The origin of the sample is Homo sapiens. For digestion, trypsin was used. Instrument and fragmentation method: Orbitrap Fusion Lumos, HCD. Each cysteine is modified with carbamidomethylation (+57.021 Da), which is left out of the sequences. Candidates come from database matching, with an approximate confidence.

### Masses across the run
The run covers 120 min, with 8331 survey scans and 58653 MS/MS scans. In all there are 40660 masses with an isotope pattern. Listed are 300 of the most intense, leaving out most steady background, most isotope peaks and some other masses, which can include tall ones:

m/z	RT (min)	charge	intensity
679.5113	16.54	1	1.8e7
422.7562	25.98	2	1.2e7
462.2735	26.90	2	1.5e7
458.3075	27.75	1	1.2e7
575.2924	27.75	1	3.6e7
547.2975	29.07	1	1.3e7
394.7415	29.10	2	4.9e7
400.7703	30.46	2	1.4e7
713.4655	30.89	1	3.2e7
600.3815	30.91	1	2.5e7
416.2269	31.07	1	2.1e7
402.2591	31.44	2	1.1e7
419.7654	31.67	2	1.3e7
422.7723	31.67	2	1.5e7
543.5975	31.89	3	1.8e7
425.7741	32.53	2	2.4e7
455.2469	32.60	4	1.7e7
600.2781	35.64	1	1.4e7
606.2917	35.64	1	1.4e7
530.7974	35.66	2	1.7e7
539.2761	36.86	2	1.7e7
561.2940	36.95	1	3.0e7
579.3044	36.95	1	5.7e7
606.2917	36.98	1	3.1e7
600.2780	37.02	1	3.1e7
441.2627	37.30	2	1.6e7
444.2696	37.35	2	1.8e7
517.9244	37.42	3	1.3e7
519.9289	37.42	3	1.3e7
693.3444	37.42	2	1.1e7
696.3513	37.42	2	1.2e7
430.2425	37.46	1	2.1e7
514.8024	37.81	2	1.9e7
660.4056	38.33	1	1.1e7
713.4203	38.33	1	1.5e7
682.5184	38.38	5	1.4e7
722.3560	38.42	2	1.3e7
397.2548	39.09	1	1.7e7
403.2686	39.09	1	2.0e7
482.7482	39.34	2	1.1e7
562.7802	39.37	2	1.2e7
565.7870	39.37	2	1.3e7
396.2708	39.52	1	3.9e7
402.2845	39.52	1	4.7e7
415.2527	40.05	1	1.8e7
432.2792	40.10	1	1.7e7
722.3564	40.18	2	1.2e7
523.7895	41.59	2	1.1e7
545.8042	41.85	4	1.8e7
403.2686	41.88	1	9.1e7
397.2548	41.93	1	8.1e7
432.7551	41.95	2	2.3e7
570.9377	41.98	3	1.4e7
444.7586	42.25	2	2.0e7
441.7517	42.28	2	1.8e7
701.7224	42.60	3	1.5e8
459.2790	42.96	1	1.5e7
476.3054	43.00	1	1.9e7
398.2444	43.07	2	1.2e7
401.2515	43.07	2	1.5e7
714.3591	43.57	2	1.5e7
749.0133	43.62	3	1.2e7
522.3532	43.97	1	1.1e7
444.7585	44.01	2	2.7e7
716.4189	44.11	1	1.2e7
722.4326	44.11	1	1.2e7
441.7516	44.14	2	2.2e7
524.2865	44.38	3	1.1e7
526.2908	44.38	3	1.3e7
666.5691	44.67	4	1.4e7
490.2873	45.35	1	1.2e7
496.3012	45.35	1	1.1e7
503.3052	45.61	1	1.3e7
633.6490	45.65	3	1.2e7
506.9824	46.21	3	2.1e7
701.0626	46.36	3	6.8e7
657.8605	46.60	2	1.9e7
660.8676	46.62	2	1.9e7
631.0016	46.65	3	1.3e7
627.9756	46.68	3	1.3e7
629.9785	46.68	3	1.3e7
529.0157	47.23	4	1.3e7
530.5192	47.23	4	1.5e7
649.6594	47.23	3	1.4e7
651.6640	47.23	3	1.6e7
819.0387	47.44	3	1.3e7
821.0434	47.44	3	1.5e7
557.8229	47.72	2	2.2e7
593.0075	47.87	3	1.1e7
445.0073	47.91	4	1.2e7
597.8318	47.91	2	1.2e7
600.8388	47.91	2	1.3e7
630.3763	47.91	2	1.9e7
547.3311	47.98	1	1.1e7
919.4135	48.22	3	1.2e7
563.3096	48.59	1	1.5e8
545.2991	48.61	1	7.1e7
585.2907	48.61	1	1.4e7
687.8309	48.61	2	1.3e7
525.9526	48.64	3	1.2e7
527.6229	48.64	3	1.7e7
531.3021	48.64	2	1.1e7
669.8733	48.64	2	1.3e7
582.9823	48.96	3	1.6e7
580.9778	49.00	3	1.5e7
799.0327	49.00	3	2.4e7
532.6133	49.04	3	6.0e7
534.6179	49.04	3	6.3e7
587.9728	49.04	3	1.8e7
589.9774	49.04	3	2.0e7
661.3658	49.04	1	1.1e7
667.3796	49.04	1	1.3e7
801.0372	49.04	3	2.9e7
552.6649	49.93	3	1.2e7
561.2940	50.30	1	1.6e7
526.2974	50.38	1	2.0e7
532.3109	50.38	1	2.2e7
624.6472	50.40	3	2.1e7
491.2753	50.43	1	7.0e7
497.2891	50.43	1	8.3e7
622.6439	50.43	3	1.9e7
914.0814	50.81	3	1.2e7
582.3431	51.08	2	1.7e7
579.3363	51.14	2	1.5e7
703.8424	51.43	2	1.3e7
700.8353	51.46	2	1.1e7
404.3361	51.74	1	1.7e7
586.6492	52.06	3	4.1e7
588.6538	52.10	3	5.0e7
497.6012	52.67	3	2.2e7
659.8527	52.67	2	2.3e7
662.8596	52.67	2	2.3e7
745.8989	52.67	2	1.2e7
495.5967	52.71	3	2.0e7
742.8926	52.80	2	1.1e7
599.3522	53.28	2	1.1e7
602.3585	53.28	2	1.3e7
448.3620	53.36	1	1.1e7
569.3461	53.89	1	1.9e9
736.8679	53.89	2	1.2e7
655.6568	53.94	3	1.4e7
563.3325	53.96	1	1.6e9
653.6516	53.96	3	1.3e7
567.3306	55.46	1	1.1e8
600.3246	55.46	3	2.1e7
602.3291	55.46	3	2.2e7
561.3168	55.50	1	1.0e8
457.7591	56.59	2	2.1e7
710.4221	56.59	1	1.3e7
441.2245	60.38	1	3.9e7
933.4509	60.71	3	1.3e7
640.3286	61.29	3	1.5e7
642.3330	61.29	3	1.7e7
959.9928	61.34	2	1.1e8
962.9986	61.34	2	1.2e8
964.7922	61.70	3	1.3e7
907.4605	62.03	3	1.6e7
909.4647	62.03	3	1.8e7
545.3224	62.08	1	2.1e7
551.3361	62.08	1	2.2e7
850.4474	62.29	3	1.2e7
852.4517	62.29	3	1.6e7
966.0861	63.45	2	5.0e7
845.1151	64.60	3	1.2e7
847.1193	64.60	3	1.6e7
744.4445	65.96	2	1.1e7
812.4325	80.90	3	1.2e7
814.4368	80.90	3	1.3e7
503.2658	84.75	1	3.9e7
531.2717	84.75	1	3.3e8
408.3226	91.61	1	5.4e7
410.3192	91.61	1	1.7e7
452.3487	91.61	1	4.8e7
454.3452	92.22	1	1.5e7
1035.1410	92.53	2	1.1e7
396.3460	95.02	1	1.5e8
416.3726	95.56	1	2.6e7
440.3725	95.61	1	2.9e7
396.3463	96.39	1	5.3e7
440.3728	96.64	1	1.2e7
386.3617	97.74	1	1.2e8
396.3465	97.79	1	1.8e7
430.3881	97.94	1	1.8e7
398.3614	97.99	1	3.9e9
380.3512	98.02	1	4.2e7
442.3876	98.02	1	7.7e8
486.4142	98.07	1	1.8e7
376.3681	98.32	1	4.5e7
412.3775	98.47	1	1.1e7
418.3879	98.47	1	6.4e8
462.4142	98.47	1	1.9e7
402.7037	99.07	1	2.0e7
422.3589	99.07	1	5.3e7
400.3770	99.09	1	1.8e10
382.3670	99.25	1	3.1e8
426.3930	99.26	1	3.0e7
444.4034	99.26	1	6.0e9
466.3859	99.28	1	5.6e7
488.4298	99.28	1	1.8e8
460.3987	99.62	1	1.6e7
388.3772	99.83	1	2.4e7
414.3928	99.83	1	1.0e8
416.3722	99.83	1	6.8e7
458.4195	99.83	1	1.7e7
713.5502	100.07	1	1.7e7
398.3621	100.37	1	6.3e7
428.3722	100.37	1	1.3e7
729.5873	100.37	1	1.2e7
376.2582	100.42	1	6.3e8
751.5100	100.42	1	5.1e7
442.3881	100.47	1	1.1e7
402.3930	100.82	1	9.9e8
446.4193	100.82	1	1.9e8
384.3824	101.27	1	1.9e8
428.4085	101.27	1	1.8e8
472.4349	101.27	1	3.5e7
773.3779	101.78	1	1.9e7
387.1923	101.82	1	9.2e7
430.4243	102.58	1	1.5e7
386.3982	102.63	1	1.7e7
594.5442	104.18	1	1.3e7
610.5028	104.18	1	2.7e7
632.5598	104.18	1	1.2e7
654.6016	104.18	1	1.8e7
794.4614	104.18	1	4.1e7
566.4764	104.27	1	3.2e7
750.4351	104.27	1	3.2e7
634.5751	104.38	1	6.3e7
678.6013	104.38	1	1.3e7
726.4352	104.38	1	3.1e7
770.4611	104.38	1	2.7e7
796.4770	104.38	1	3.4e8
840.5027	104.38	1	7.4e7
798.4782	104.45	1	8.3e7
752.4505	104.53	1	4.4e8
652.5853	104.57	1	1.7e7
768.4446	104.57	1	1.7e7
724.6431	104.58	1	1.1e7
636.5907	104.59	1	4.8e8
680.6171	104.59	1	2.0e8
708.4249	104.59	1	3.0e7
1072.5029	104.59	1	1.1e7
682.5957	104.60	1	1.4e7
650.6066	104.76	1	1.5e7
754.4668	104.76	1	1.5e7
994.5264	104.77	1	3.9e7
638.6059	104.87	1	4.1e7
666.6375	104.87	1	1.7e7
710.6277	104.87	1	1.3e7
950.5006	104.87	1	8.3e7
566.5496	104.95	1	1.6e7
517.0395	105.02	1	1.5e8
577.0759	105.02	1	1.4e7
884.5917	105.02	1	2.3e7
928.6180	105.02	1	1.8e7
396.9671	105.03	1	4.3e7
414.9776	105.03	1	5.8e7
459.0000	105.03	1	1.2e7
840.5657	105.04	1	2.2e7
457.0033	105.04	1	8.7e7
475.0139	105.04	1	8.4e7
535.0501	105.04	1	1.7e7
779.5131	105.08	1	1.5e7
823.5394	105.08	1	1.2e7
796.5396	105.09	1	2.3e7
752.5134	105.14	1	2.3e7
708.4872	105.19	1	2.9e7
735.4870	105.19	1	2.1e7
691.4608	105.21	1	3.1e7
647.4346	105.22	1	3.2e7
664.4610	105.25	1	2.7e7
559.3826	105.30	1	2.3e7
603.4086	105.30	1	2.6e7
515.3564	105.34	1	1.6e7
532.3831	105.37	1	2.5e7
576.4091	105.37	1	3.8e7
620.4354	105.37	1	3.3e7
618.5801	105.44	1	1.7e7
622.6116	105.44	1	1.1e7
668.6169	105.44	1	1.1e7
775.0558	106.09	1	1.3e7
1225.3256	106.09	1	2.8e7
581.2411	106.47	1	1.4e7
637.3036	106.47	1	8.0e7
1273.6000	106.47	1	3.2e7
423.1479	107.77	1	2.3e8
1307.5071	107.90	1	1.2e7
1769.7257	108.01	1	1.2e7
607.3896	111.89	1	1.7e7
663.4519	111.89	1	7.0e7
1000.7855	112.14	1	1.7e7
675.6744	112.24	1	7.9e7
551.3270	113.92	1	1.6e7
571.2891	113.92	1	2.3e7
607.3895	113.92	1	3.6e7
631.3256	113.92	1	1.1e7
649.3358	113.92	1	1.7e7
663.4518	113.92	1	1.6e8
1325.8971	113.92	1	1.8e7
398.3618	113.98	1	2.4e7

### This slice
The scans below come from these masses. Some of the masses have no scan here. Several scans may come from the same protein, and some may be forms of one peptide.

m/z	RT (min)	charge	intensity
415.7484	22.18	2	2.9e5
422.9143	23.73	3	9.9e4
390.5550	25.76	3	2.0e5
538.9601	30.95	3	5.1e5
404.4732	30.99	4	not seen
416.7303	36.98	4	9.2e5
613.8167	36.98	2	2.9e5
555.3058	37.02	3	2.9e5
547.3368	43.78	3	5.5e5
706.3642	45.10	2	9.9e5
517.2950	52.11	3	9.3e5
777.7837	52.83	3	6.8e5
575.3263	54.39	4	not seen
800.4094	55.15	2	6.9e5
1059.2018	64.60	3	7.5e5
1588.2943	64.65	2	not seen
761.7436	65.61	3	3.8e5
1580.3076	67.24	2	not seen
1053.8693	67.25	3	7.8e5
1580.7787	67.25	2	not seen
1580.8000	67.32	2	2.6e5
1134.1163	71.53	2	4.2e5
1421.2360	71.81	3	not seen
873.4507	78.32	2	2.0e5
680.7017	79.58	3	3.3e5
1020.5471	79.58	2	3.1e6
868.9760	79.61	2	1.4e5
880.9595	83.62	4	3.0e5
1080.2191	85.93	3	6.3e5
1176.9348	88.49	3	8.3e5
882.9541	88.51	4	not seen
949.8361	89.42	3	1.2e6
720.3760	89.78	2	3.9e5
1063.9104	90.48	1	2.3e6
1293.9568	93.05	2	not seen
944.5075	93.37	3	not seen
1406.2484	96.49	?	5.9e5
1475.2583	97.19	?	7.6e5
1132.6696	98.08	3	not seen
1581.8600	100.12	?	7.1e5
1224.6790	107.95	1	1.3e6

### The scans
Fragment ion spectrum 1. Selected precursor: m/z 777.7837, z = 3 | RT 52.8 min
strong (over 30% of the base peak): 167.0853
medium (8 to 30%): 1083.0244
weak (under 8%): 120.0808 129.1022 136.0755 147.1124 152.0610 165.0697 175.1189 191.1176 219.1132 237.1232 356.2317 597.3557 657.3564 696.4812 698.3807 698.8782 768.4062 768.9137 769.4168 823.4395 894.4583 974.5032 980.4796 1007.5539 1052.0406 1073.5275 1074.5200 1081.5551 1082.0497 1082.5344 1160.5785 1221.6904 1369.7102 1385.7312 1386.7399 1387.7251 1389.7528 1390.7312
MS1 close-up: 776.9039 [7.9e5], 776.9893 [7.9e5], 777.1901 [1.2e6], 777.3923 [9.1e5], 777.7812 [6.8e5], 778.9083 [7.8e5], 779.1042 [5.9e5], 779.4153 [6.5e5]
Match: RLVTLISQQATLLASNEAFKK - probable, 90%
From: B-cell receptor-associated protein 31 (BCAP31, P51572)
Ions assigned: imm. F (120.0808); y1-H2O (129.1022); y1 (147.1124); b11-H2O++ (597.3557); b6 (696.4812); y7 (823.4395); y8 (894.4583); y9 (1007.5539); y11 (1221.6904)

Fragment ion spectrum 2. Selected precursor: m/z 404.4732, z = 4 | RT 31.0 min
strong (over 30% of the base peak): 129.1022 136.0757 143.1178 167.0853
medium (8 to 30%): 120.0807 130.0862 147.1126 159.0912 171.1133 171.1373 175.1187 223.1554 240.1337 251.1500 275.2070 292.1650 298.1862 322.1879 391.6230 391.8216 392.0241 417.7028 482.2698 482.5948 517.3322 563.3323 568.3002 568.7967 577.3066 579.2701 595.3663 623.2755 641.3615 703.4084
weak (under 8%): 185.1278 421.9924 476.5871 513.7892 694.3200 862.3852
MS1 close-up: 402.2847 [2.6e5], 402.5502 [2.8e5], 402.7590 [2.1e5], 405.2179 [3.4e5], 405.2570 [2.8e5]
Match: GLYKQGQHWLEKK - secure, 99%
From: Signal peptidase complex catalytic subunit SEC11A (SEC11A, P67812)
Ions assigned: y1-H2O (129.1022); y1-NH3 (130.0862); imm. Y (136.0757); a2 (143.1178); y1 (147.1126); imm. W (159.0912); b2 (171.1133); y2 (275.2070); YK internal (292.1650); y11+++ (482.2698); y4 (517.3322); y9-H2O++ (568.3002); y9-NH3++ (568.7967); y9++ (577.3066); y10++ (641.3615); y5 (703.4084)

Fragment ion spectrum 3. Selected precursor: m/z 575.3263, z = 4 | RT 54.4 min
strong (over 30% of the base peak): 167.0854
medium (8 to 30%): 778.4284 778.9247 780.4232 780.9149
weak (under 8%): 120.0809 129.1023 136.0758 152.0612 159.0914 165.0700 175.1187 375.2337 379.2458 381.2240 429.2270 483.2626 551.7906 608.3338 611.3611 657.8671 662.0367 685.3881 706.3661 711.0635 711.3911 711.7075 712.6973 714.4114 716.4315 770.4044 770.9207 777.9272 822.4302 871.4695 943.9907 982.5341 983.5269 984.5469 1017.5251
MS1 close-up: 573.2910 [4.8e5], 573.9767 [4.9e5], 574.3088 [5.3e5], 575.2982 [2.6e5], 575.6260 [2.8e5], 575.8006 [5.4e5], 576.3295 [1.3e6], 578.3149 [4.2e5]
Match: NSLKELWLVIHGRVYDVTR - probable, 90%
From: Cytochrome b5 type B (CYB5B, O43169)
Ions assigned: imm. Y (136.0758); imm. W (159.0914); y1 (175.1187); y3 (375.2337); y8++ (483.2626); y9++ (551.7906); y10++ (608.3338); y11++ (657.8671); y16+++ (662.0367); b6 (685.3881); y12++ (714.4114); b7 (871.4695); b8 (984.5469)

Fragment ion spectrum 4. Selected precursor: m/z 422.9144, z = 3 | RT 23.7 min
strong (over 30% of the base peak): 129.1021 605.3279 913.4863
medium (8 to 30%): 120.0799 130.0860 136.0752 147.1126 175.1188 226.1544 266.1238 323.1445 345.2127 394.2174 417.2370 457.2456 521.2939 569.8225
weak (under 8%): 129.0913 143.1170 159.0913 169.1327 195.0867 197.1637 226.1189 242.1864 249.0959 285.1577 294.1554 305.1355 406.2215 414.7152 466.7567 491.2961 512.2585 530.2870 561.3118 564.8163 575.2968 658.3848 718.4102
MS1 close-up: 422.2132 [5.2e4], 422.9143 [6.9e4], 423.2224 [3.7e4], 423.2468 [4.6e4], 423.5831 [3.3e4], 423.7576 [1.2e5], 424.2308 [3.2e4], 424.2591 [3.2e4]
Match: KPKPQINQWK - secure, 99%
From: RNA-binding protein 28 (RBM28, Q9NW13)
Ions assigned: y1-H2O (129.1021); y1-NH3 (130.0860); y1 (147.1126); imm. W (159.0913); b2 (226.1544); parent-NH3+++ (417.2370); y7++ (457.2456); y8++ (521.2939); y9-NH3++ (561.3118); y9++ (569.8225); y4 (575.2968); y7 (913.4863)

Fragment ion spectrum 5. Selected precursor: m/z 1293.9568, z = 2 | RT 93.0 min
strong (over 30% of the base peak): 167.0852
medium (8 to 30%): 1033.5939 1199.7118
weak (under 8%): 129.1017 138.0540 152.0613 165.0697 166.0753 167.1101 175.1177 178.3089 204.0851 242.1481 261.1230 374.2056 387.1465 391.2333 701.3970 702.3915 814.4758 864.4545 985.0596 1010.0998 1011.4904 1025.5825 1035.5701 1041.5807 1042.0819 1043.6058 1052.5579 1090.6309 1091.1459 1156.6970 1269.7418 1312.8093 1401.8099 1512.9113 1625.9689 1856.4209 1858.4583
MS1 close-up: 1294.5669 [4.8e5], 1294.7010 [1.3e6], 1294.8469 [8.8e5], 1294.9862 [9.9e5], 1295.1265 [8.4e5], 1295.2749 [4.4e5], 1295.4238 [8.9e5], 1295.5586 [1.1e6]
Match: unknown

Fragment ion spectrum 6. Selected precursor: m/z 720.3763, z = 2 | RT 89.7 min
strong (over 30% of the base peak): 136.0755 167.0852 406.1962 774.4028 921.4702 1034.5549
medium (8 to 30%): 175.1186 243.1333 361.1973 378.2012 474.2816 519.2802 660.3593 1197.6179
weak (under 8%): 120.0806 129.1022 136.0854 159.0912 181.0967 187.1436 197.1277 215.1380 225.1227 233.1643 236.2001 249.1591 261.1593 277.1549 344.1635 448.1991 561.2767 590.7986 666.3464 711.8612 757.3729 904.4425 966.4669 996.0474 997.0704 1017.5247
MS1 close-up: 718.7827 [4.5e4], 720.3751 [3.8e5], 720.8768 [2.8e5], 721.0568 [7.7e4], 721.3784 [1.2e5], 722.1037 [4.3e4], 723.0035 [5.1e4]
Match: [+27.9949]-TLYLFNWIWR - probable, 90%
From: ER lumen protein-retaining receptor 1 (KDELR1, P24390)
Ions assigned: imm. F (120.0806); imm. Y (136.0755); imm. W (159.0912); y1 (175.1186); a2 (215.1380); b2-H2O (225.1227); LF-CO internal (233.1643); b2 (243.1333); LY-CO internal (249.1591); LF internal (261.1593); LY internal (277.1549); y2 (361.1973); a3 (378.2012); b3 (406.1962); FNW internal (448.1991); y3 (474.2816); b4 (519.2802); LFNW internal (561.2767); y8-NH3++ (590.7986); y4 (660.3593); b5 (666.3464); parent-NH3++ (711.8612); y5-NH3 (757.3729); y5 (774.4028); y6-NH3 (904.4425); y6 (921.4702); b7 (966.4669); y7-NH3 (1017.5247); y7 (1034.5549); y8 (1197.6179)

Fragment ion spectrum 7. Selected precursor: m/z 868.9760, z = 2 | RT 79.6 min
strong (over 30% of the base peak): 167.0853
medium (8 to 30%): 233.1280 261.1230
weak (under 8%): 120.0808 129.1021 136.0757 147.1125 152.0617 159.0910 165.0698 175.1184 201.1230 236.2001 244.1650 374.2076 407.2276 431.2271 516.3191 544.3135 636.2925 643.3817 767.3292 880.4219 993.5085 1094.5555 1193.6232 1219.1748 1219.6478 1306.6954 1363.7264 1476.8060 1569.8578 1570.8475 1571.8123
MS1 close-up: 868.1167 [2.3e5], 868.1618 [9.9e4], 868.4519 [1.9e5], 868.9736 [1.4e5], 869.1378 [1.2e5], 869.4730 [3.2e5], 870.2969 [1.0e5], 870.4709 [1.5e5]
Match: PYIGIVTILMNDYPK - probable, 90%
From: Signal peptidase complex catalytic subunit SEC11A (SEC11A, P67812)
Ions assigned: y1-H2O (129.1021); imm. Y (136.0757); y1 (147.1125); a2 (233.1280); y2 (244.1650); b2 (261.1230); b3 (374.2076); y3 (407.2276); b4 (431.2271); a5 (516.3191); b5 (544.3135); y5 (636.2925); b6 (643.3817); y6 (767.3292); y7 (880.4219); y8 (993.5085); y9 (1094.5555); y10 (1193.6232); y11 (1306.6954); y12 (1363.7264); y13 (1476.8060)

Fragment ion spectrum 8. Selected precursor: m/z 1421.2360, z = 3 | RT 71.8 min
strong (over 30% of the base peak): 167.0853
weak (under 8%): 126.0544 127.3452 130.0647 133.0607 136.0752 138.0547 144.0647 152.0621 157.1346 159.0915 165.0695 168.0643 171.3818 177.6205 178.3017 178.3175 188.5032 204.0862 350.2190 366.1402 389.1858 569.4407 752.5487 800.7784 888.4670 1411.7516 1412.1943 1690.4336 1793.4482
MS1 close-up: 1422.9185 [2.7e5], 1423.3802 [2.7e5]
Match: unassigned

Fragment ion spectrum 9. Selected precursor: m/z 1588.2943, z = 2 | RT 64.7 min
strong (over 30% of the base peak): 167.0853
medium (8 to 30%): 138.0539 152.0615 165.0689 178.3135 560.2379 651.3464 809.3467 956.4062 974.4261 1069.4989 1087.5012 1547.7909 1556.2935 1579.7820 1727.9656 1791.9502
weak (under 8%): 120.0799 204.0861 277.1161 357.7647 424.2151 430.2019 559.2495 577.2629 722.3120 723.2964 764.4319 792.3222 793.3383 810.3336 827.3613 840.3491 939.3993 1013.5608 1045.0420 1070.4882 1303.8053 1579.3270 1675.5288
Match: QATFEYSFIPAEPM[+15.9949]GGRPFGLVINLNYK - probable, 90%
From: Translocon-associated protein subunit alpha (SSR1, P43307)
Ions assigned: imm. F (120.0799); FE internal (277.1161); y3 (424.2151); b4-H2O (430.2019); b5-H2O (559.2495); b5-NH3 (560.2379); b5 (577.2629); y5 (651.3464); b6-H2O (722.3120); b6-NH3 (723.2964); y6 (764.4319); b7-H2O (809.3467); b7-NH3 (810.3336); b7 (827.3613); b8-H2O (956.4062); b8 (974.4261); y19++ (1045.0420); b9-H2O (1069.4989); b9-NH3 (1070.4882); b9 (1087.5012); parent-CH4SO++ (1556.2935); parent-NH3++ (1579.7820); y16-CH4SO (1727.9656); y16 (1791.9502)

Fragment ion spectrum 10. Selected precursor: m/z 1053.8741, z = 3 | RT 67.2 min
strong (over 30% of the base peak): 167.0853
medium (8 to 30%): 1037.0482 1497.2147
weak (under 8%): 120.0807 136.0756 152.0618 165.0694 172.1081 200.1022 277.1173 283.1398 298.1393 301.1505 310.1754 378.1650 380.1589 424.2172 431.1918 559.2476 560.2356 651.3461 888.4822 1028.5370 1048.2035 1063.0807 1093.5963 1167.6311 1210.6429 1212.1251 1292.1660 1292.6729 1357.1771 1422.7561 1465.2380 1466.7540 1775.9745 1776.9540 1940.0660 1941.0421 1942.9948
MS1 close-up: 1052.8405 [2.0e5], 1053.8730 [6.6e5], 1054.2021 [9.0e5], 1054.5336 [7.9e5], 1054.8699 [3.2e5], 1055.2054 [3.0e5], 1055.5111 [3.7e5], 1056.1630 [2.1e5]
Relative to scan 9, the neutral mass is about 15.97 Da lighter. Shared peaks include scan 9's y3 and y5. Shifted by that mass, divided by the ion's charge: scan 9's y16 to 1775.9745, y19++ to 1037.0482.
Match: QATFEYSFIPAEPMGGRPFGLVINLNYK - probable, 90%
From: Translocon-associated protein subunit alpha (SSR1, P43307)
Ions assigned: imm. F (120.0807); imm. Y (136.0756); a2 (172.1081); b2 (200.1022); b3-H2O (283.1398); PAE internal (298.1393); b3 (301.1505); y2 (310.1754); TFE internal (378.1650); y3 (424.2172); b4-NH3 (431.1918); b5-H2O (559.2476); b5-NH3 (560.2356); y5 (651.3461); y16++ (888.4822); y19-NH3++ (1028.5370); y19++ (1037.0482); parent-NH3+++ (1048.2035); y20++ (1093.5963); y22++ (1210.6429); y23++ (1292.1660); y23++ isotope (1292.6729); y16 (1775.9745)

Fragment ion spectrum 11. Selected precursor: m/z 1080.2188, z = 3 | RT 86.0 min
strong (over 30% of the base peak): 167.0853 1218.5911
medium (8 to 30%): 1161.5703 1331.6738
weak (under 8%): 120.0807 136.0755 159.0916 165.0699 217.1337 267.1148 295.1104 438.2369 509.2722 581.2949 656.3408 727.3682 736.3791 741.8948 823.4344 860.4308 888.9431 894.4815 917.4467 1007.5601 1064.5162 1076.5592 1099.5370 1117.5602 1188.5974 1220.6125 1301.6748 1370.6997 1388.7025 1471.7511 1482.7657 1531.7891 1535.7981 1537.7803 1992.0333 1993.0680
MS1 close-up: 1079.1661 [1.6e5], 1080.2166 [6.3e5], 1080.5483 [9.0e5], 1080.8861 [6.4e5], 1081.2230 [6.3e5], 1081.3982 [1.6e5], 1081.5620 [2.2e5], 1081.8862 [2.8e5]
Match: MYPFQIHSIALSTFASLIGPFGGFFASGFK - secure, 99%
From: Phosphatidate cytidylyltransferase 2 (CDS2, O95674)
Ions assigned: imm. F (120.0807); imm. Y (136.0755); a2 (267.1148); b2 (295.1104); y4 (438.2369); y5 (509.2722); y11++ (581.2949); y6 (656.3408); b13-H2O++ (736.3791); y8 (860.4308); b16-H2O++ (888.9431); b7 (917.4467); y10 (1064.5162); b9-H2O (1099.5370); b9 (1117.5602); y11 (1161.5703); b10 (1188.5974); y12 (1218.5911); b11 (1301.6748); y13 (1331.6738); b12-H2O (1370.6997); b12 (1388.7025); b13-H2O (1471.7511); y15 (1531.7891); b29-H2O++ (1537.7803)

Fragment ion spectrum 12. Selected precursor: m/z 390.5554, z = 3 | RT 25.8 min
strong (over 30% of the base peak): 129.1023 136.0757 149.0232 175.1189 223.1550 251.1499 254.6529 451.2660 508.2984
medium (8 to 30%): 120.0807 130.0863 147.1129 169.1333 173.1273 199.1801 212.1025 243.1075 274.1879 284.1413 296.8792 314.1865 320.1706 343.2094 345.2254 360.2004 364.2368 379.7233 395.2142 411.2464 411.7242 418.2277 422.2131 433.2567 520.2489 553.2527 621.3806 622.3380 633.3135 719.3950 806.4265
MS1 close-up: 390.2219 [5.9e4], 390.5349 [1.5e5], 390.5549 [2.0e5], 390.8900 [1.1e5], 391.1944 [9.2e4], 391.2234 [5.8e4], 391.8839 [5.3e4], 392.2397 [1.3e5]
Match: HIISPNPHVR - secure, 99%
From: Proteasome adapter and scaffold protein ECM29 (ECPAS, Q5VYK3)
Ions assigned: y1 (175.1189); PN internal (212.1025); a2 (223.1550); b2 (251.1499); y4++ (254.6529); y2 (274.1879); y6++ (360.2004); b3 (364.2368); y3 (411.2464); b4-H2O (433.2567); b4 (451.2660); y4 (508.2984); y5 (622.3380); y6 (719.3950); y7 (806.4265)

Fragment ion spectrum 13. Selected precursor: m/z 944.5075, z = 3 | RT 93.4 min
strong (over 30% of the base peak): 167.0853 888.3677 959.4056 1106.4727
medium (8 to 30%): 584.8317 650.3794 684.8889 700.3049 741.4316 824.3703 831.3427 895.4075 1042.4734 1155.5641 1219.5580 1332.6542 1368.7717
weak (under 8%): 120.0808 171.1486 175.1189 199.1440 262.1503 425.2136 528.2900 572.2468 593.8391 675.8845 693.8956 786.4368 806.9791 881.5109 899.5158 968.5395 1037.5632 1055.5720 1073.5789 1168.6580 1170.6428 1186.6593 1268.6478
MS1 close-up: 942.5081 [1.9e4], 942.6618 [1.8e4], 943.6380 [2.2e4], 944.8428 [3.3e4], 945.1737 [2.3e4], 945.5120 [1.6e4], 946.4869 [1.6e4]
Match: VVGTGTSLALSSLLSLLLFAGMQM[+15.9949]YSR - secure, 99%
From: Dolichyl-diphosphooligosaccharide--protein glycosyltransferase subunit KCP2 (KRTCAP2, Q8N6L1)
Ions assigned: imm. F (120.0808); a2 (171.1486); y1 (175.1189); b2 (199.1440); y2 (262.1503); y3 (425.2136); y4 (572.2468); y5 (700.3049); b9 (786.4368); y7-CH4SO (824.3703); y6 (831.3427); b10-H2O (881.5109); y7 (888.3677); y8-CH4SO (895.4075); b10 (899.5158); y8 (959.4056); b11-H2O (968.5395); y9-CH4SO (1042.4734); b12-H2O (1055.5720); b12 (1073.5789); y9 (1106.4727); y10-CH4SO (1155.5641); b13-H2O (1168.6580); b13 (1186.6593); y10 (1219.5580); y11-CH4SO (1268.6478); y11 (1332.6542); b15-H2O (1368.7717)

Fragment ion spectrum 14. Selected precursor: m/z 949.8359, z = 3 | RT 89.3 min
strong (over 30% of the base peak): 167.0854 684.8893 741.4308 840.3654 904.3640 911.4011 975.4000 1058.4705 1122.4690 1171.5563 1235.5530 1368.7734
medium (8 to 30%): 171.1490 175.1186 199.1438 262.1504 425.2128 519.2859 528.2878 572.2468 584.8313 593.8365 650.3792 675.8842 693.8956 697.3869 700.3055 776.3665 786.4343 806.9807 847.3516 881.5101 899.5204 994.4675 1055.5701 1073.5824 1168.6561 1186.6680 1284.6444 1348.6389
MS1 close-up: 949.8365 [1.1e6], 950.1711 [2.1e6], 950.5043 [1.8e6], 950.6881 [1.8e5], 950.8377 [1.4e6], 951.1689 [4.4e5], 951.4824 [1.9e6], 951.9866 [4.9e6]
Compared with scan 13, this peptide measures about 15.99 Da heavier. Shared peaks include scan 13's b10, b12, b13, y1, y2, y3, y4 and y5. Shifted by that mass: that scan's y7 to 904.3640, y8 to 975.4000, y9 to 1122.4690, y10 to 1235.5530, y11 to 1348.6389.
Match: VVGTGTSLALSSLLSLLLFAGM[+15.9949]QM[+15.9949]YSR - secure, 99%
From: Dolichyl-diphosphooligosaccharide--protein glycosyltransferase subunit KCP2 (KRTCAP2, Q8N6L1)
Ions assigned: a2 (171.1490); y1 (175.1186); b2 (199.1438); y2 (262.1504); y3 (425.2128); y4 (572.2468); b8-H2O (697.3869); y5 (700.3055); b9 (786.4343); y7-CH4SO (840.3654); b10-H2O (881.5101); b10 (899.5204); y7 (904.3640); y8-CH4SO (911.4011); y8 (975.4000); b12-H2O (1055.5701); y9-CH4SO (1058.4705); b12 (1073.5824); y9 (1122.4690); b13-H2O (1168.6561); y10-CH4SO (1171.5563); b13 (1186.6680); y10 (1235.5530); y11-CH4SO (1284.6444); y11 (1348.6389); b15-H2O (1368.7734)

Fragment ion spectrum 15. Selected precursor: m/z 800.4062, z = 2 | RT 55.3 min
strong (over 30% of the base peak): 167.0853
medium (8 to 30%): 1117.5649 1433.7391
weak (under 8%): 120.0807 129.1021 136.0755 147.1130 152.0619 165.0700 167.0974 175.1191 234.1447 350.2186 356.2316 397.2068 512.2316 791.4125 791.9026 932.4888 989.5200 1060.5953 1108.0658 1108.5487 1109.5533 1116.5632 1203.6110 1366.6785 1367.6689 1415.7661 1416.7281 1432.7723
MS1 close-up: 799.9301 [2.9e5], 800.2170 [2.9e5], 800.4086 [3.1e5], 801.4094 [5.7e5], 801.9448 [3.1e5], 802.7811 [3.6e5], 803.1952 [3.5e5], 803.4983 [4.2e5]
Match: FAKAIADDQRSYSK - favoured, 80% or HRVQFGMYALYSK - outside chance, 10%
The evidence is split between these peptides.
From: Ubiquitin conjugation factor E4 B (UBE4B, O95155), if the peptide is right
Ions assigned (best match): imm. F (120.0807); y1-H2O (129.1021); imm. Y (136.0755); y1 (147.1130); y2 (234.1447); y3 (397.2068); parent-H2O++ (791.4125); parent-NH3++ (791.9026); b10 (1116.5632); b11 (1203.6110); b12 (1366.6785)

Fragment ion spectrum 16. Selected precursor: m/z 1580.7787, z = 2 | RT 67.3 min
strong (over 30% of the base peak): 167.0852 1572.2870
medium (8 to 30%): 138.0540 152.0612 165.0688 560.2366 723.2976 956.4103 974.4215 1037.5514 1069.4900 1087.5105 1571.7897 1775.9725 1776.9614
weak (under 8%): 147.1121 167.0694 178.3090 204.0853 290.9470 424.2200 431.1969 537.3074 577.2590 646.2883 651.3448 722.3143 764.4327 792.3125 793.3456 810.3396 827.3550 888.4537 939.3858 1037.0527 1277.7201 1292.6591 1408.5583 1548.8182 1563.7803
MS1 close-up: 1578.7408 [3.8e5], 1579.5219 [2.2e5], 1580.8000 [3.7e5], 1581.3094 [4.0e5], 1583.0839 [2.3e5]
Match: none found

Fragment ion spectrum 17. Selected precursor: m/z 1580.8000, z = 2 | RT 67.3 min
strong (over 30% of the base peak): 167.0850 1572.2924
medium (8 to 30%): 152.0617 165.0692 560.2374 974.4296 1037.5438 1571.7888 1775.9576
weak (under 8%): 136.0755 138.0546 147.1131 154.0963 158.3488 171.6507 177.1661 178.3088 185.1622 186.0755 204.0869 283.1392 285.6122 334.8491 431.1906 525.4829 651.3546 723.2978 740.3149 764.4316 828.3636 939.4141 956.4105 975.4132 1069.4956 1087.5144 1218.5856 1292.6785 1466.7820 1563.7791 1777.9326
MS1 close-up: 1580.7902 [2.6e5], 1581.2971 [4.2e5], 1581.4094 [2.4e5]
Match: QATFEYSFIPAEPMGGRPFGLVINLNYK picked at isotope +1 - probable, 90%
From: Translocon-associated protein subunit alpha (SSR1, P43307)
Ions assigned: imm. Y (136.0755); y1 (147.1131); b3-H2O (283.1392); b4-NH3 (431.1906); b5-NH3 (560.2374); y5 (651.3546); b6-NH3 (723.2978); b6 (740.3149); y6 (764.4316); b8-H2O (956.4105); b8 (974.4296); b9-H2O (1069.4956); b9 (1087.5144); parent-NH3++ (1571.7888); parent-NH3++ isotope (1572.2924); y16 (1775.9576)

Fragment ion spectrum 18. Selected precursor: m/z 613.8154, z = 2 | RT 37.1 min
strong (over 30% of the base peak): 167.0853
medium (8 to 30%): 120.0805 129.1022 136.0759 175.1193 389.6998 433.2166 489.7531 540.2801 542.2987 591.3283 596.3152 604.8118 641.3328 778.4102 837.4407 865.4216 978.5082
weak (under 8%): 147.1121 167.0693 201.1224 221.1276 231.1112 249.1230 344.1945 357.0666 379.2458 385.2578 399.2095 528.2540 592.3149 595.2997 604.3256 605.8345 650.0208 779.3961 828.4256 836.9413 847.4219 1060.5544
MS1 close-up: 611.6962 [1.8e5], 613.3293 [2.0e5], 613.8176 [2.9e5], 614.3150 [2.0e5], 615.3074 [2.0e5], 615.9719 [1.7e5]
Match: FTLSHLESHR - secure, 99%
From: BOS complex subunit NCLN (NCLN, Q969V3)
Ions assigned: imm. F (120.0805); y1 (175.1193); LS internal (201.1224); a2 (221.1276); b2-H2O (231.1112); b2 (249.1230); b3-H2O (344.1945); y6++ (389.6998); y3 (399.2095); y7++ (433.2166); y8++ (489.7531); y4 (528.2540); y9++ (540.2801); parent-H2O++ (604.8118); y5 (641.3328); y6 (778.4102); b7 (828.4256); y7-H2O (847.4219); y7 (865.4216); y8 (978.5082)

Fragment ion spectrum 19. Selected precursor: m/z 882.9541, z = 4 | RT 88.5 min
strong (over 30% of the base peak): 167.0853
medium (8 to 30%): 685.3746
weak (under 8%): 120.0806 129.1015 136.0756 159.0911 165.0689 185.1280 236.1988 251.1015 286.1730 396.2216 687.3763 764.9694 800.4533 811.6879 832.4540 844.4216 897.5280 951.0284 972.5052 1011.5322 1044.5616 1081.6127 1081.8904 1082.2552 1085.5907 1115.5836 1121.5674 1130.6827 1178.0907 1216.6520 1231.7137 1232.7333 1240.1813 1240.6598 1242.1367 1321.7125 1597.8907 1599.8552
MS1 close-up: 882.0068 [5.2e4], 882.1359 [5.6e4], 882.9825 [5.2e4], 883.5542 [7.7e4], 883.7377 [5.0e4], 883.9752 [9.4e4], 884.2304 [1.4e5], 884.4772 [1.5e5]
Match: DYPDALITNYYLWPAVQLANFYLVPLHYR - uncertain, 60%
From: Mitochondrial inner membrane protein Mpv17 (MPV17, P39210), if the peptide is right
Ions assigned: imm. F (120.0806); imm. Y (136.0756); imm. W (159.0911); a2 (251.1015); y5 (685.3746); y7 (897.5280); y16++ (951.0284); y10 (1321.7125)

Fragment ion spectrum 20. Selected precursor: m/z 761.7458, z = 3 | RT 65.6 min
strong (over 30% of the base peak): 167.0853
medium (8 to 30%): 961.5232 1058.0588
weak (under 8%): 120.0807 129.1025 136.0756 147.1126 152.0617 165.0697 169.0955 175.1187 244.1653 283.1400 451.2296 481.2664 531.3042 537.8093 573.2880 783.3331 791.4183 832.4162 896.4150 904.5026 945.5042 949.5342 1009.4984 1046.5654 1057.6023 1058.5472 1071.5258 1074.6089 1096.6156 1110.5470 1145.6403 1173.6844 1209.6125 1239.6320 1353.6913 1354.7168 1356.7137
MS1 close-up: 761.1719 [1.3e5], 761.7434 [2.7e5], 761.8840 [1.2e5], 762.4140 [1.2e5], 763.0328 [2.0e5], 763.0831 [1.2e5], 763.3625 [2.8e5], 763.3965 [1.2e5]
Match: ARGFVPYIGIVTILM[+15.9949]NDYPK - secure, 99%
From: Signal peptidase complex catalytic subunit SEC11A (SEC11A, P67812)
Ions assigned: imm. F (120.0807); y1-H2O (129.1025); imm. Y (136.0756); y1 (147.1126); y2 (244.1653); b9++ (481.2664); b5 (531.3042); b10++ (537.8093); y6 (783.3331); b7 (791.4183); y7-CH4SO (832.4162); y7 (896.4150); b8 (904.5026); y8-CH4SO (945.5042); b9 (961.5232); y8 (1009.4984); b10 (1074.6089); y9 (1110.5470); b11 (1173.6844); y10 (1209.6125)

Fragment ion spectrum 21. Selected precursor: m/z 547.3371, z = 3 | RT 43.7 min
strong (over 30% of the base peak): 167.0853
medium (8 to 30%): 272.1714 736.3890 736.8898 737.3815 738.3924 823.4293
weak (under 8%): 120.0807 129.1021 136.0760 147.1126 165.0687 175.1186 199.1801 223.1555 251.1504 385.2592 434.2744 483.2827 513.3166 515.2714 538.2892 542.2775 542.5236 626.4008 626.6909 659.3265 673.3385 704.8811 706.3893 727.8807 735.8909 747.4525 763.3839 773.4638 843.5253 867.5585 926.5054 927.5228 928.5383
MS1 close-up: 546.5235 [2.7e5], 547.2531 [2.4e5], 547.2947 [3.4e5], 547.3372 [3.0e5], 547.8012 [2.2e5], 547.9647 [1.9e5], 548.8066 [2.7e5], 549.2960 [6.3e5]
Match: RGSVLLFPSRPGLLK - probable, 90%
From: tRNA (34-2'-O)-methyltransferase regulator WDR6 (WDR6, Q9NNW5)
Ions assigned: imm. F (120.0807); y1-H2O (129.1021); y1 (147.1126); y8++ (434.2744); b5 (513.3166); b6 (626.4008); b14++ (747.4525); b7 (773.4638)

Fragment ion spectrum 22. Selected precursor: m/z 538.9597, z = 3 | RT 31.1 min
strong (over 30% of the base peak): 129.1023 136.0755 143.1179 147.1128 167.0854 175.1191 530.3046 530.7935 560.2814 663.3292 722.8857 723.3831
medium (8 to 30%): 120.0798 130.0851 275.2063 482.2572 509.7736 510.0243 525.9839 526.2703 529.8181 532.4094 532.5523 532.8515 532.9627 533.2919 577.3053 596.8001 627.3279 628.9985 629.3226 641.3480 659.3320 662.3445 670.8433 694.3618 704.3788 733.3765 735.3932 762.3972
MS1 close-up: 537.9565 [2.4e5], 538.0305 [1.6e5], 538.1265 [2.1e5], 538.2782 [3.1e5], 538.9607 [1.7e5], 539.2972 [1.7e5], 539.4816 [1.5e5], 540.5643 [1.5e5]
Same neutral mass as scan 2, at another charge and at about the same time. The peaks in common include that scan's y1, y2, y9++, y10++ and y11+++.
Match: GLYKQGQHWLEKK - probable, 90%
From: Signal peptidase complex catalytic subunit SEC11A (SEC11A, P67812)
Ions assigned: y1-H2O (129.1023); y1-NH3 (130.0851); imm. Y (136.0755); a2 (143.1179); y1 (147.1128); y2 (275.2063); y11+++ (482.2572); parent-H2O+++ (532.9627); parent-NH3+++ (533.2919); y9++ (577.3053); y10++ (641.3480); b11++ (670.8433); y11++ (722.8857); y11++ isotope (723.3831)

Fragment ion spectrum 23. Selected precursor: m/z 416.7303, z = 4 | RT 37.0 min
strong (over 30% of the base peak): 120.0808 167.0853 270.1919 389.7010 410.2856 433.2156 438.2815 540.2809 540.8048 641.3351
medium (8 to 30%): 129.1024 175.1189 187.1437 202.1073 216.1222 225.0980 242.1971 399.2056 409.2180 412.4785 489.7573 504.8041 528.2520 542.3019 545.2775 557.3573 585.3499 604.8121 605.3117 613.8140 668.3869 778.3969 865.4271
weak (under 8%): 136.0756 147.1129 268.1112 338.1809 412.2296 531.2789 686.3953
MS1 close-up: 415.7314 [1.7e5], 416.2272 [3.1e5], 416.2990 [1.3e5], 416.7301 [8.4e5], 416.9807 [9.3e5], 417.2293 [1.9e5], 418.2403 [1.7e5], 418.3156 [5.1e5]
Against scan 18, this peptide measures about 437.28 Da heavier. The two peak together, so the shorter may have broken off the longer in the ion source. Shared peaks include scan 18's y4, y5, y6, y6++, y7, y7++, y8++ and y9++. Shifted by that mass: scan 18's b2 to 686.3953 (b6 here).
Match: RLPAFTLSHLESHR - secure, 99%
From: BOS complex subunit NCLN (NCLN, Q969V3)
Ions assigned: imm. F (120.0808); y1 (175.1189); SH internal (225.0980); a2 (242.1971); b2 (270.1919); LSH internal (338.1809); y6++ (389.7010); y3 (399.2056); a4 (410.2856); parent-H2O++++ (412.2296); parent-NH3++++ (412.4785); y7++ (433.2156); b4 (438.2815); y8++ (489.7573); y4 (528.2520); y9-H2O++ (531.2789); y9++ (540.2809); a5 (557.3573); b5 (585.3499); y10-H2O++ (604.8121); y10-H2O++ isotope (605.3117); y10++ (613.8140); y5 (641.3351); b6-H2O (668.3869); b6 (686.3953); y6 (778.3969); y7 (865.4271)

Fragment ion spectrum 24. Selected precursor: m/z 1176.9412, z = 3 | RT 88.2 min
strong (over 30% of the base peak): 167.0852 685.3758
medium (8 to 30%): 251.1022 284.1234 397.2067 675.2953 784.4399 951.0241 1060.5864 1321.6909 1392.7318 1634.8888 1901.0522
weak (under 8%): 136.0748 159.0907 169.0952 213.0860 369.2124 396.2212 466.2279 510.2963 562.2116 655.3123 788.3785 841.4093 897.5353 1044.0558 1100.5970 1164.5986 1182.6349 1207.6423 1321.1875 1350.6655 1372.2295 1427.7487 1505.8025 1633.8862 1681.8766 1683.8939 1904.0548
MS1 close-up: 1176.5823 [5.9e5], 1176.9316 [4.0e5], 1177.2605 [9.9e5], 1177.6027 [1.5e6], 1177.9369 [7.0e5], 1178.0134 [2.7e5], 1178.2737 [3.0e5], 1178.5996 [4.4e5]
Match: DYPDALITNYYLWPAVQLANFYLVPLHYR - secure, 99%
From: Mitochondrial inner membrane protein Mpv17 (MPV17, P39210)
Ions assigned: imm. Y (136.0748); imm. W (159.0907); PA internal (169.0952); PD internal (213.0860); a2 (251.1022); PDA internal (284.1234); PAVQ internal (396.2212); PDAL internal (397.2067); b5 (562.2116); b6 (675.2953); y5 (685.3758); y6 (784.4399); b7 (788.3785); y7 (897.5353); y16++ (951.0241); y17++ (1044.0558); y8 (1060.5864); y18++ (1100.5970); y9 (1207.6423); y10 (1321.6909); y11 (1392.7318); y23++ (1427.7487); y12 (1505.8025); y13 (1633.8862); y13 isotope (1634.8888); y16 (1901.0522)

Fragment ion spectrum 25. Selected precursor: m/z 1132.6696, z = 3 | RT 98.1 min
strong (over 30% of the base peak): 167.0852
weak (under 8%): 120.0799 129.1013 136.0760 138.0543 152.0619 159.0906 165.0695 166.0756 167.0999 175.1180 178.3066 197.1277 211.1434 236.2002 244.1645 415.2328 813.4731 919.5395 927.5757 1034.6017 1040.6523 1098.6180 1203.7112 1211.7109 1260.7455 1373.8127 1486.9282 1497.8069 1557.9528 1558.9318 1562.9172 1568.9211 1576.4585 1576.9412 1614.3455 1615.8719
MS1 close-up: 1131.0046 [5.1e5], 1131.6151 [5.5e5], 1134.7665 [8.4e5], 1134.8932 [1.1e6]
Match: LTVSEWLRLLPFLGVLALLGYLAVRPFLPK picked at isotope +1 - outside chance, 35%
From: CDGSH iron-sulfur domain-containing protein 2 (CISD2, Q8N5K1), if the peptide is right
Ions assigned: imm. F (120.0799); y1-H2O (129.1013); imm. Y (136.0760); imm. W (159.0906); b2-H2O (197.1277); y2 (244.1645); PFLG internal (415.2328); b14++ (813.4731); b16++ (919.5395); y8 (927.5757); y9 (1040.6523); b9 (1098.6180); y10 (1203.7112); b10 (1211.7109); y11 (1260.7455); y12 (1373.8127); y13 (1486.9282); y14 (1557.9528); b13 (1568.9211); b28++ (1576.4585)

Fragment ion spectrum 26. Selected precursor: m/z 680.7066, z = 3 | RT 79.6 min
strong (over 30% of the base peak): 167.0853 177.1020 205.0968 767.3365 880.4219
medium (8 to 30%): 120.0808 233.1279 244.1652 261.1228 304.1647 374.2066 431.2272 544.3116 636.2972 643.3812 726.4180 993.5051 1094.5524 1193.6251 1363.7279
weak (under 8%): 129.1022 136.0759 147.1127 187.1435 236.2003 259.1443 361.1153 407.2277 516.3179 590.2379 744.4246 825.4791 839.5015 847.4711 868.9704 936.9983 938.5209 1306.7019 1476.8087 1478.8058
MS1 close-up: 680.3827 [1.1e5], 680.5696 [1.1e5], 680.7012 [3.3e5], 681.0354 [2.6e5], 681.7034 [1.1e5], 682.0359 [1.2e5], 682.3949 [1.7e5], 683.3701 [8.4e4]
Compared with scan 7, the neutral mass is about 303.16 Da heavier. Shared peaks include scan 7's y6, y7, y8, y9, y10, y11, y12 and y13. Shifted by that mass: scan 7's b5 to 847.4711 (b8 here).
Match: GFVPYIGIVTILMNDYPK - probable, 90%
From: Signal peptidase complex catalytic subunit SEC11A (SEC11A, P67812)
Ions assigned: imm. F (120.0808); y1-H2O (129.1022); imm. Y (136.0759); y1 (147.1127); a2 (177.1020); b2 (205.0968); PY-CO internal (233.1279); y2 (244.1652); PY internal (261.1228); b3 (304.1647); MND internal (361.1153); PYI internal (374.2066); y3 (407.2277); PYIG internal (431.2272); PYIGI internal (544.3116); y5 (636.2972); PYIGIV internal (643.3812); y6 (767.3365); b8 (847.4711); y15++ (868.9704); y7 (880.4219); y8 (993.5051); y9 (1094.5524); y10 (1193.6251); y11 (1306.7019); y12 (1363.7279); y13 (1476.8087)

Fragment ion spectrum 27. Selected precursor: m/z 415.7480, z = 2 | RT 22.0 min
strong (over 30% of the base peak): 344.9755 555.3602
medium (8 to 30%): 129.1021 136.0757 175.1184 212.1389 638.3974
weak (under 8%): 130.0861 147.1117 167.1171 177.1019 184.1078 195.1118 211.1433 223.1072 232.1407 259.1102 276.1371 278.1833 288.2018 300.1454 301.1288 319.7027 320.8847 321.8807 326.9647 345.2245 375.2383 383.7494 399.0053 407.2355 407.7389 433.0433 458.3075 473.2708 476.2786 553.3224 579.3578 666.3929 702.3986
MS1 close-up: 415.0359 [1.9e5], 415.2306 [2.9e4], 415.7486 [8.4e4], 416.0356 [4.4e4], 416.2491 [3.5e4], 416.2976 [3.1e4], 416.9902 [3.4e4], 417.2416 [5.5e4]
Match: KM[+15.9949]PIIGR - secure, 99%
From: Sphingosine-1-phosphate lyase 1 (SGPL1, O95470)
Ions assigned: y1 (175.1184); b2-CH4SO (212.1389); y2 (232.1407); b2-NH3 (259.1102); b2 (276.1371); y5++ (278.1833); y3 (345.2245); parent-CH4SO++ (383.7494); parent-NH3++ (407.2355); y4 (458.3075); y5 (555.3602); y6-CH4SO (638.3974); y6 (702.3986)

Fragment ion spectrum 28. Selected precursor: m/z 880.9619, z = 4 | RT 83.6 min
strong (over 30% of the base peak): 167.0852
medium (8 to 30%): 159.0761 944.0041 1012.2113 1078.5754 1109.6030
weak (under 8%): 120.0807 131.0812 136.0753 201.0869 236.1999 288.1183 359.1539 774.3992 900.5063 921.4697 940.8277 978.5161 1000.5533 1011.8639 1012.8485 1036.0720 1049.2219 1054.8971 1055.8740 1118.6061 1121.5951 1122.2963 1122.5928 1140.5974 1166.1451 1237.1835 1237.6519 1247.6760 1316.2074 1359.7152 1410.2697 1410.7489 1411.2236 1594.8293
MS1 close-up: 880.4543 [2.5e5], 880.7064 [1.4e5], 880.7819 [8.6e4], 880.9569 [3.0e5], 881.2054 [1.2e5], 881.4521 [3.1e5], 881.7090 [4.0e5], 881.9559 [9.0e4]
Match: TGEAETITSHYLFALGVYRTLYLFNWIWR - probable, 90%
From: ER lumen protein-retaining receptor 1 (KDELR1, P24390)
Ions assigned: imm. F (120.0807); a2 (131.0812); imm. Y (136.0753); b2 (159.0761); EA internal (201.0869); b3 (288.1183); b4 (359.1539); y5 (774.3992); y6 (921.4697); y14++ (944.0041); y15++ (1000.5533); y24+++ (1011.8639); y16++ (1036.0720); y25+++ (1054.8971); y26+++ (1078.5754); y17++ (1109.6030); y27+++ (1121.5951); y28+++ (1140.5974); y18++ (1166.1451); y19++ (1247.6760); y20++ (1316.2074); y21++ (1359.7152); y22++ (1410.2697)

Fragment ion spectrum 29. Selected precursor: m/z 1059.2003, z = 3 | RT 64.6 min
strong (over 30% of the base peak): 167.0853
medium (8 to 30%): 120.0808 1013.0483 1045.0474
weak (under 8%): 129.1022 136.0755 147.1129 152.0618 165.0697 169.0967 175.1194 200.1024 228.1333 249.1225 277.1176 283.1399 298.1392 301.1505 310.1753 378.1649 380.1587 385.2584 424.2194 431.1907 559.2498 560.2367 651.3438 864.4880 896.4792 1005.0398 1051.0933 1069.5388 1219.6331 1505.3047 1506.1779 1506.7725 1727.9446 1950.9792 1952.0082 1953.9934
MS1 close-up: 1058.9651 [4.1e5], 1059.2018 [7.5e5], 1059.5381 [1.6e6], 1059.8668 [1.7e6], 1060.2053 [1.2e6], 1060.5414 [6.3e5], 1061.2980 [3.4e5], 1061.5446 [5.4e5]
Same neutral mass as scan 9, at another charge and at about the same time. The peaks in common include that scan's y3, y5 and y19++.
Match: QATFEYSFIPAEPM[+15.9949]GGRPFGLVINLNYK - probable, 90%
From: Translocon-associated protein subunit alpha (SSR1, P43307)
Ions assigned: imm. F (120.0808); y1-H2O (129.1022); imm. Y (136.0755); y1 (147.1129); b2 (200.1024); b3-H2O (283.1399); PAE internal (298.1392); b3 (301.1505); y2 (310.1753); TFE internal (378.1649); y3 (424.2194); b4-NH3 (431.1907); b5-H2O (559.2498); b5-NH3 (560.2367); y5 (651.3438); y16++ (896.4792); y19-CH4SO++ (1013.0483); y19++ (1045.0474); y16-CH4SO (1727.9446)

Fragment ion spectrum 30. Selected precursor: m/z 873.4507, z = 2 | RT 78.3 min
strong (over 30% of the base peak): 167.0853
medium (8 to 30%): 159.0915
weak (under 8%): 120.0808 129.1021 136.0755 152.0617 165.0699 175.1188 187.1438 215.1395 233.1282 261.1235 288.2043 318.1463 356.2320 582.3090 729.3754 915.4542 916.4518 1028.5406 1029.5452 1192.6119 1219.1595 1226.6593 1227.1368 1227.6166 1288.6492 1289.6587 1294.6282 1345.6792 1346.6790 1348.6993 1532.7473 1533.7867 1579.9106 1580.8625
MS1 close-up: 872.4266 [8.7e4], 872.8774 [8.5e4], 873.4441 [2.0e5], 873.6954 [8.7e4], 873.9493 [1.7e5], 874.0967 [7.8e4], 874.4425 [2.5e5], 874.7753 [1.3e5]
Match: LTWGPYLWFYMLR - secure, 99%
From: Protein FAM177A1 (FAM177A1, Q8N128)
Ions assigned: imm. F (120.0808); imm. Y (136.0755); imm. W (159.0915); y1 (175.1188); a2 (187.1438); b2 (215.1395); y2 (288.2043); y4 (582.3090); y5 (729.3754); y6 (915.4542); y6 isotope (916.4518); y7 (1028.5406); y7 isotope (1029.5452); y9 (1288.6492); y10 (1345.6792)

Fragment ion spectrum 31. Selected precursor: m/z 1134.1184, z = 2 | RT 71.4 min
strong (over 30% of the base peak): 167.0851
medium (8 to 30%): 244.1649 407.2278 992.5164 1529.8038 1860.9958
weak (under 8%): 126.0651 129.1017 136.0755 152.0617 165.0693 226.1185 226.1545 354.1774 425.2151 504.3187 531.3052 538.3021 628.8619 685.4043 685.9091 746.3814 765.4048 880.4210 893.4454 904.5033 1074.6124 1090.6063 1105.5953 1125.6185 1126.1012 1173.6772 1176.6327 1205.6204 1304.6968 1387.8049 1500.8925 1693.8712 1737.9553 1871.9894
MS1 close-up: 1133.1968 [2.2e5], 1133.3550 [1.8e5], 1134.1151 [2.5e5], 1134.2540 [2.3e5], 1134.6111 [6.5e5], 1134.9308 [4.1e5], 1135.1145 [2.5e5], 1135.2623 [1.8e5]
Compared with scan 20, this peptide measures about 15.99 Da lighter. Shared peaks include scan 20's b5, b8, b10, b11 and y2. Moved by the same mass: scan 20's y7 to 880.4210.
Match: ARGFVPYIGIVTILMNDYPK - probable, 90%
From: Signal peptidase complex catalytic subunit SEC11A (SEC11A, P67812)
Ions assigned: y1-H2O (129.1017); imm. Y (136.0755); y2-H2O (226.1545); y2 (244.1649); y3 (407.2278); b5 (531.3052); b12-H2O++ (628.8619); b13-H2O++ (685.4043); b13-H2O++ isotope (685.9091); y7 (880.4210); b8 (904.5033); b10 (1074.6124); b11 (1173.6772); b13 (1387.8049); b14 (1500.8925); b17 (1860.9958)

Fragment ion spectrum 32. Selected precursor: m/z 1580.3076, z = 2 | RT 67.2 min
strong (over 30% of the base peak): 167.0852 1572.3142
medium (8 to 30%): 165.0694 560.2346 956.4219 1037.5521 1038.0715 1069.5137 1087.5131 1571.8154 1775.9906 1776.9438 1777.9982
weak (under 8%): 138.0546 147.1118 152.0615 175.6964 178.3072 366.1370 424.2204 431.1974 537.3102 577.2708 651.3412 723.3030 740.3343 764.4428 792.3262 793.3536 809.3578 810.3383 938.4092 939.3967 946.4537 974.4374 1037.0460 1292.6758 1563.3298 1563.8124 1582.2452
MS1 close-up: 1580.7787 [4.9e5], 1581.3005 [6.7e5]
Same neutral mass as scan 10, in a different charge state and at about the same time. Recurring here: that scan's y3, y5, y16 and y19++.
Match: QATFEYSFIPAEPMGGRPFGLVINLNYK - probable, 90%
From: Translocon-associated protein subunit alpha (SSR1, P43307)
Ions assigned: y1 (147.1118); y3 (424.2204); b4-NH3 (431.1974); y4 (537.3102); b5-NH3 (560.2346); b5 (577.2708); y5 (651.3412); b6-NH3 (723.3030); b6 (740.3343); y6 (764.4428); b7-H2O (809.3578); b7-NH3 (810.3383); b8-H2O (956.4219); b8 (974.4374); y19++ (1037.0460); b9-H2O (1069.5137); b9 (1087.5131); parent-NH3++ (1571.8154); parent-NH3++ isotope (1572.3142); y16 (1775.9906)

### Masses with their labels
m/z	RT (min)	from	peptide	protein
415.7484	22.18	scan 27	KM[+15.9949]PIIGR	SGPL1
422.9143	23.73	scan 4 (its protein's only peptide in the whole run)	KPKPQINQWK	RBM28 (rests on one peptide)
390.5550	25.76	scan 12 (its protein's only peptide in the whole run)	HIISPNPHVR	ECPAS (rests on one peptide)
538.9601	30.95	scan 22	GLYKQGQHWLEKK	SEC11A
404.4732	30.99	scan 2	GLYKQGQHWLEKK	SEC11A
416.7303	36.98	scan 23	RLPAFTLSHLESHR	NCLN
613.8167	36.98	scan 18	FTLSHLESHR	NCLN
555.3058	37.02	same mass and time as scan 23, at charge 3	RLPAFTLSHLESHR	NCLN
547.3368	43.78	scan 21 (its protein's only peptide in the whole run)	RGSVLLFPSRPGLLK	WDR6 (rests on one peptide)
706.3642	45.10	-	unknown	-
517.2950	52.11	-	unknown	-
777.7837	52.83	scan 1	RLVTLISQQATLLASNEAFKK	BCAP31
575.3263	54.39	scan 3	NSLKELWLVIHGRVYDVTR	CYB5B
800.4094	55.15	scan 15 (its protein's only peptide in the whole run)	FAKAIADDQRSYSK (uncertain)	UBE4B, if the peptide is right (rests on one peptide)
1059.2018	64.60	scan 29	QATFEYSFIPAEPM[+15.9949]GGRPFGLVINLNYK	SSR1
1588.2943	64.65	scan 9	QATFEYSFIPAEPM[+15.9949]GGRPFGLVINLNYK	SSR1
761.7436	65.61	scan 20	ARGFVPYIGIVTILM[+15.9949]NDYPK	SEC11A
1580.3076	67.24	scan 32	QATFEYSFIPAEPMGGRPFGLVINLNYK	SSR1
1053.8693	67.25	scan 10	QATFEYSFIPAEPMGGRPFGLVINLNYK	SSR1
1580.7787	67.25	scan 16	unknown	-
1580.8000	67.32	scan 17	QATFEYSFIPAEPMGGRPFGLVINLNYK picked at isotope +1	SSR1
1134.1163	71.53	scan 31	ARGFVPYIGIVTILMNDYPK	SEC11A
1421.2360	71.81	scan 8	unknown	-
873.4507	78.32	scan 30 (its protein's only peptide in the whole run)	LTWGPYLWFYMLR	FAM177A1 (rests on one peptide)
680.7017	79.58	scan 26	GFVPYIGIVTILMNDYPK	SEC11A
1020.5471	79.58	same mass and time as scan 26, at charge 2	GFVPYIGIVTILMNDYPK	SEC11A
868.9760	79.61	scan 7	PYIGIVTILMNDYPK	SEC11A
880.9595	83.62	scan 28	TGEAETITSHYLFALGVYRTLYLFNWIWR	KDELR1
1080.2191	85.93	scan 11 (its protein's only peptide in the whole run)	MYPFQIHSIALSTFASLIGPFGGFFASGFK	CDS2 (rests on one peptide)
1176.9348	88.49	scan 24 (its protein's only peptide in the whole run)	DYPDALITNYYLWPAVQLANFYLVPLHYR	MPV17 (rests on one peptide)
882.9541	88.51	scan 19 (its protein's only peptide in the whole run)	DYPDALITNYYLWPAVQLANFYLVPLHYR (uncertain)	MPV17, if the peptide is right (rests on one peptide)
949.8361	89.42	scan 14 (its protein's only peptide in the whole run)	VVGTGTSLALSSLLSLLLFAGM[+15.9949]QM[+15.9949]YSR	KRTCAP2 (rests on one peptide)
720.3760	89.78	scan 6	[+27.9949]-TLYLFNWIWR	KDELR1
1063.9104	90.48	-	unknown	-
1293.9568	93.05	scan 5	unknown	-
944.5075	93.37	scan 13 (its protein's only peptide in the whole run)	VVGTGTSLALSSLLSLLLFAGMQM[+15.9949]YSR	KRTCAP2 (rests on one peptide)
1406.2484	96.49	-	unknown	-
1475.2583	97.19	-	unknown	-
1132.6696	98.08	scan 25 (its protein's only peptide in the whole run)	LTVSEWLRLLPFLGVLALLGYLAVRPFLPK picked at isotope +1 (only a guess)	CISD2, if the peptide is right (rests on one peptide)
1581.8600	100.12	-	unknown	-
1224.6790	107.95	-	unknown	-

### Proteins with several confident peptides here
- Scans 2, 7, 20, 22, 26 and 31: 4 peptides of Signal peptidase complex catalytic subunit SEC11A (SEC11A, P67812). These scans cover residues 124-136 and 142-161 of its 179 residues.
- Scans 6 and 28: 2 peptides of ER lumen protein-retaining receptor 1 (KDELR1, P24390). These scans cover residues 141-169 of its 212 residues.
- Scans 18 and 23: 2 peptides of BOS complex subunit NCLN (NCLN, Q969V3). These scans cover residues 379-392 of its 563 residues.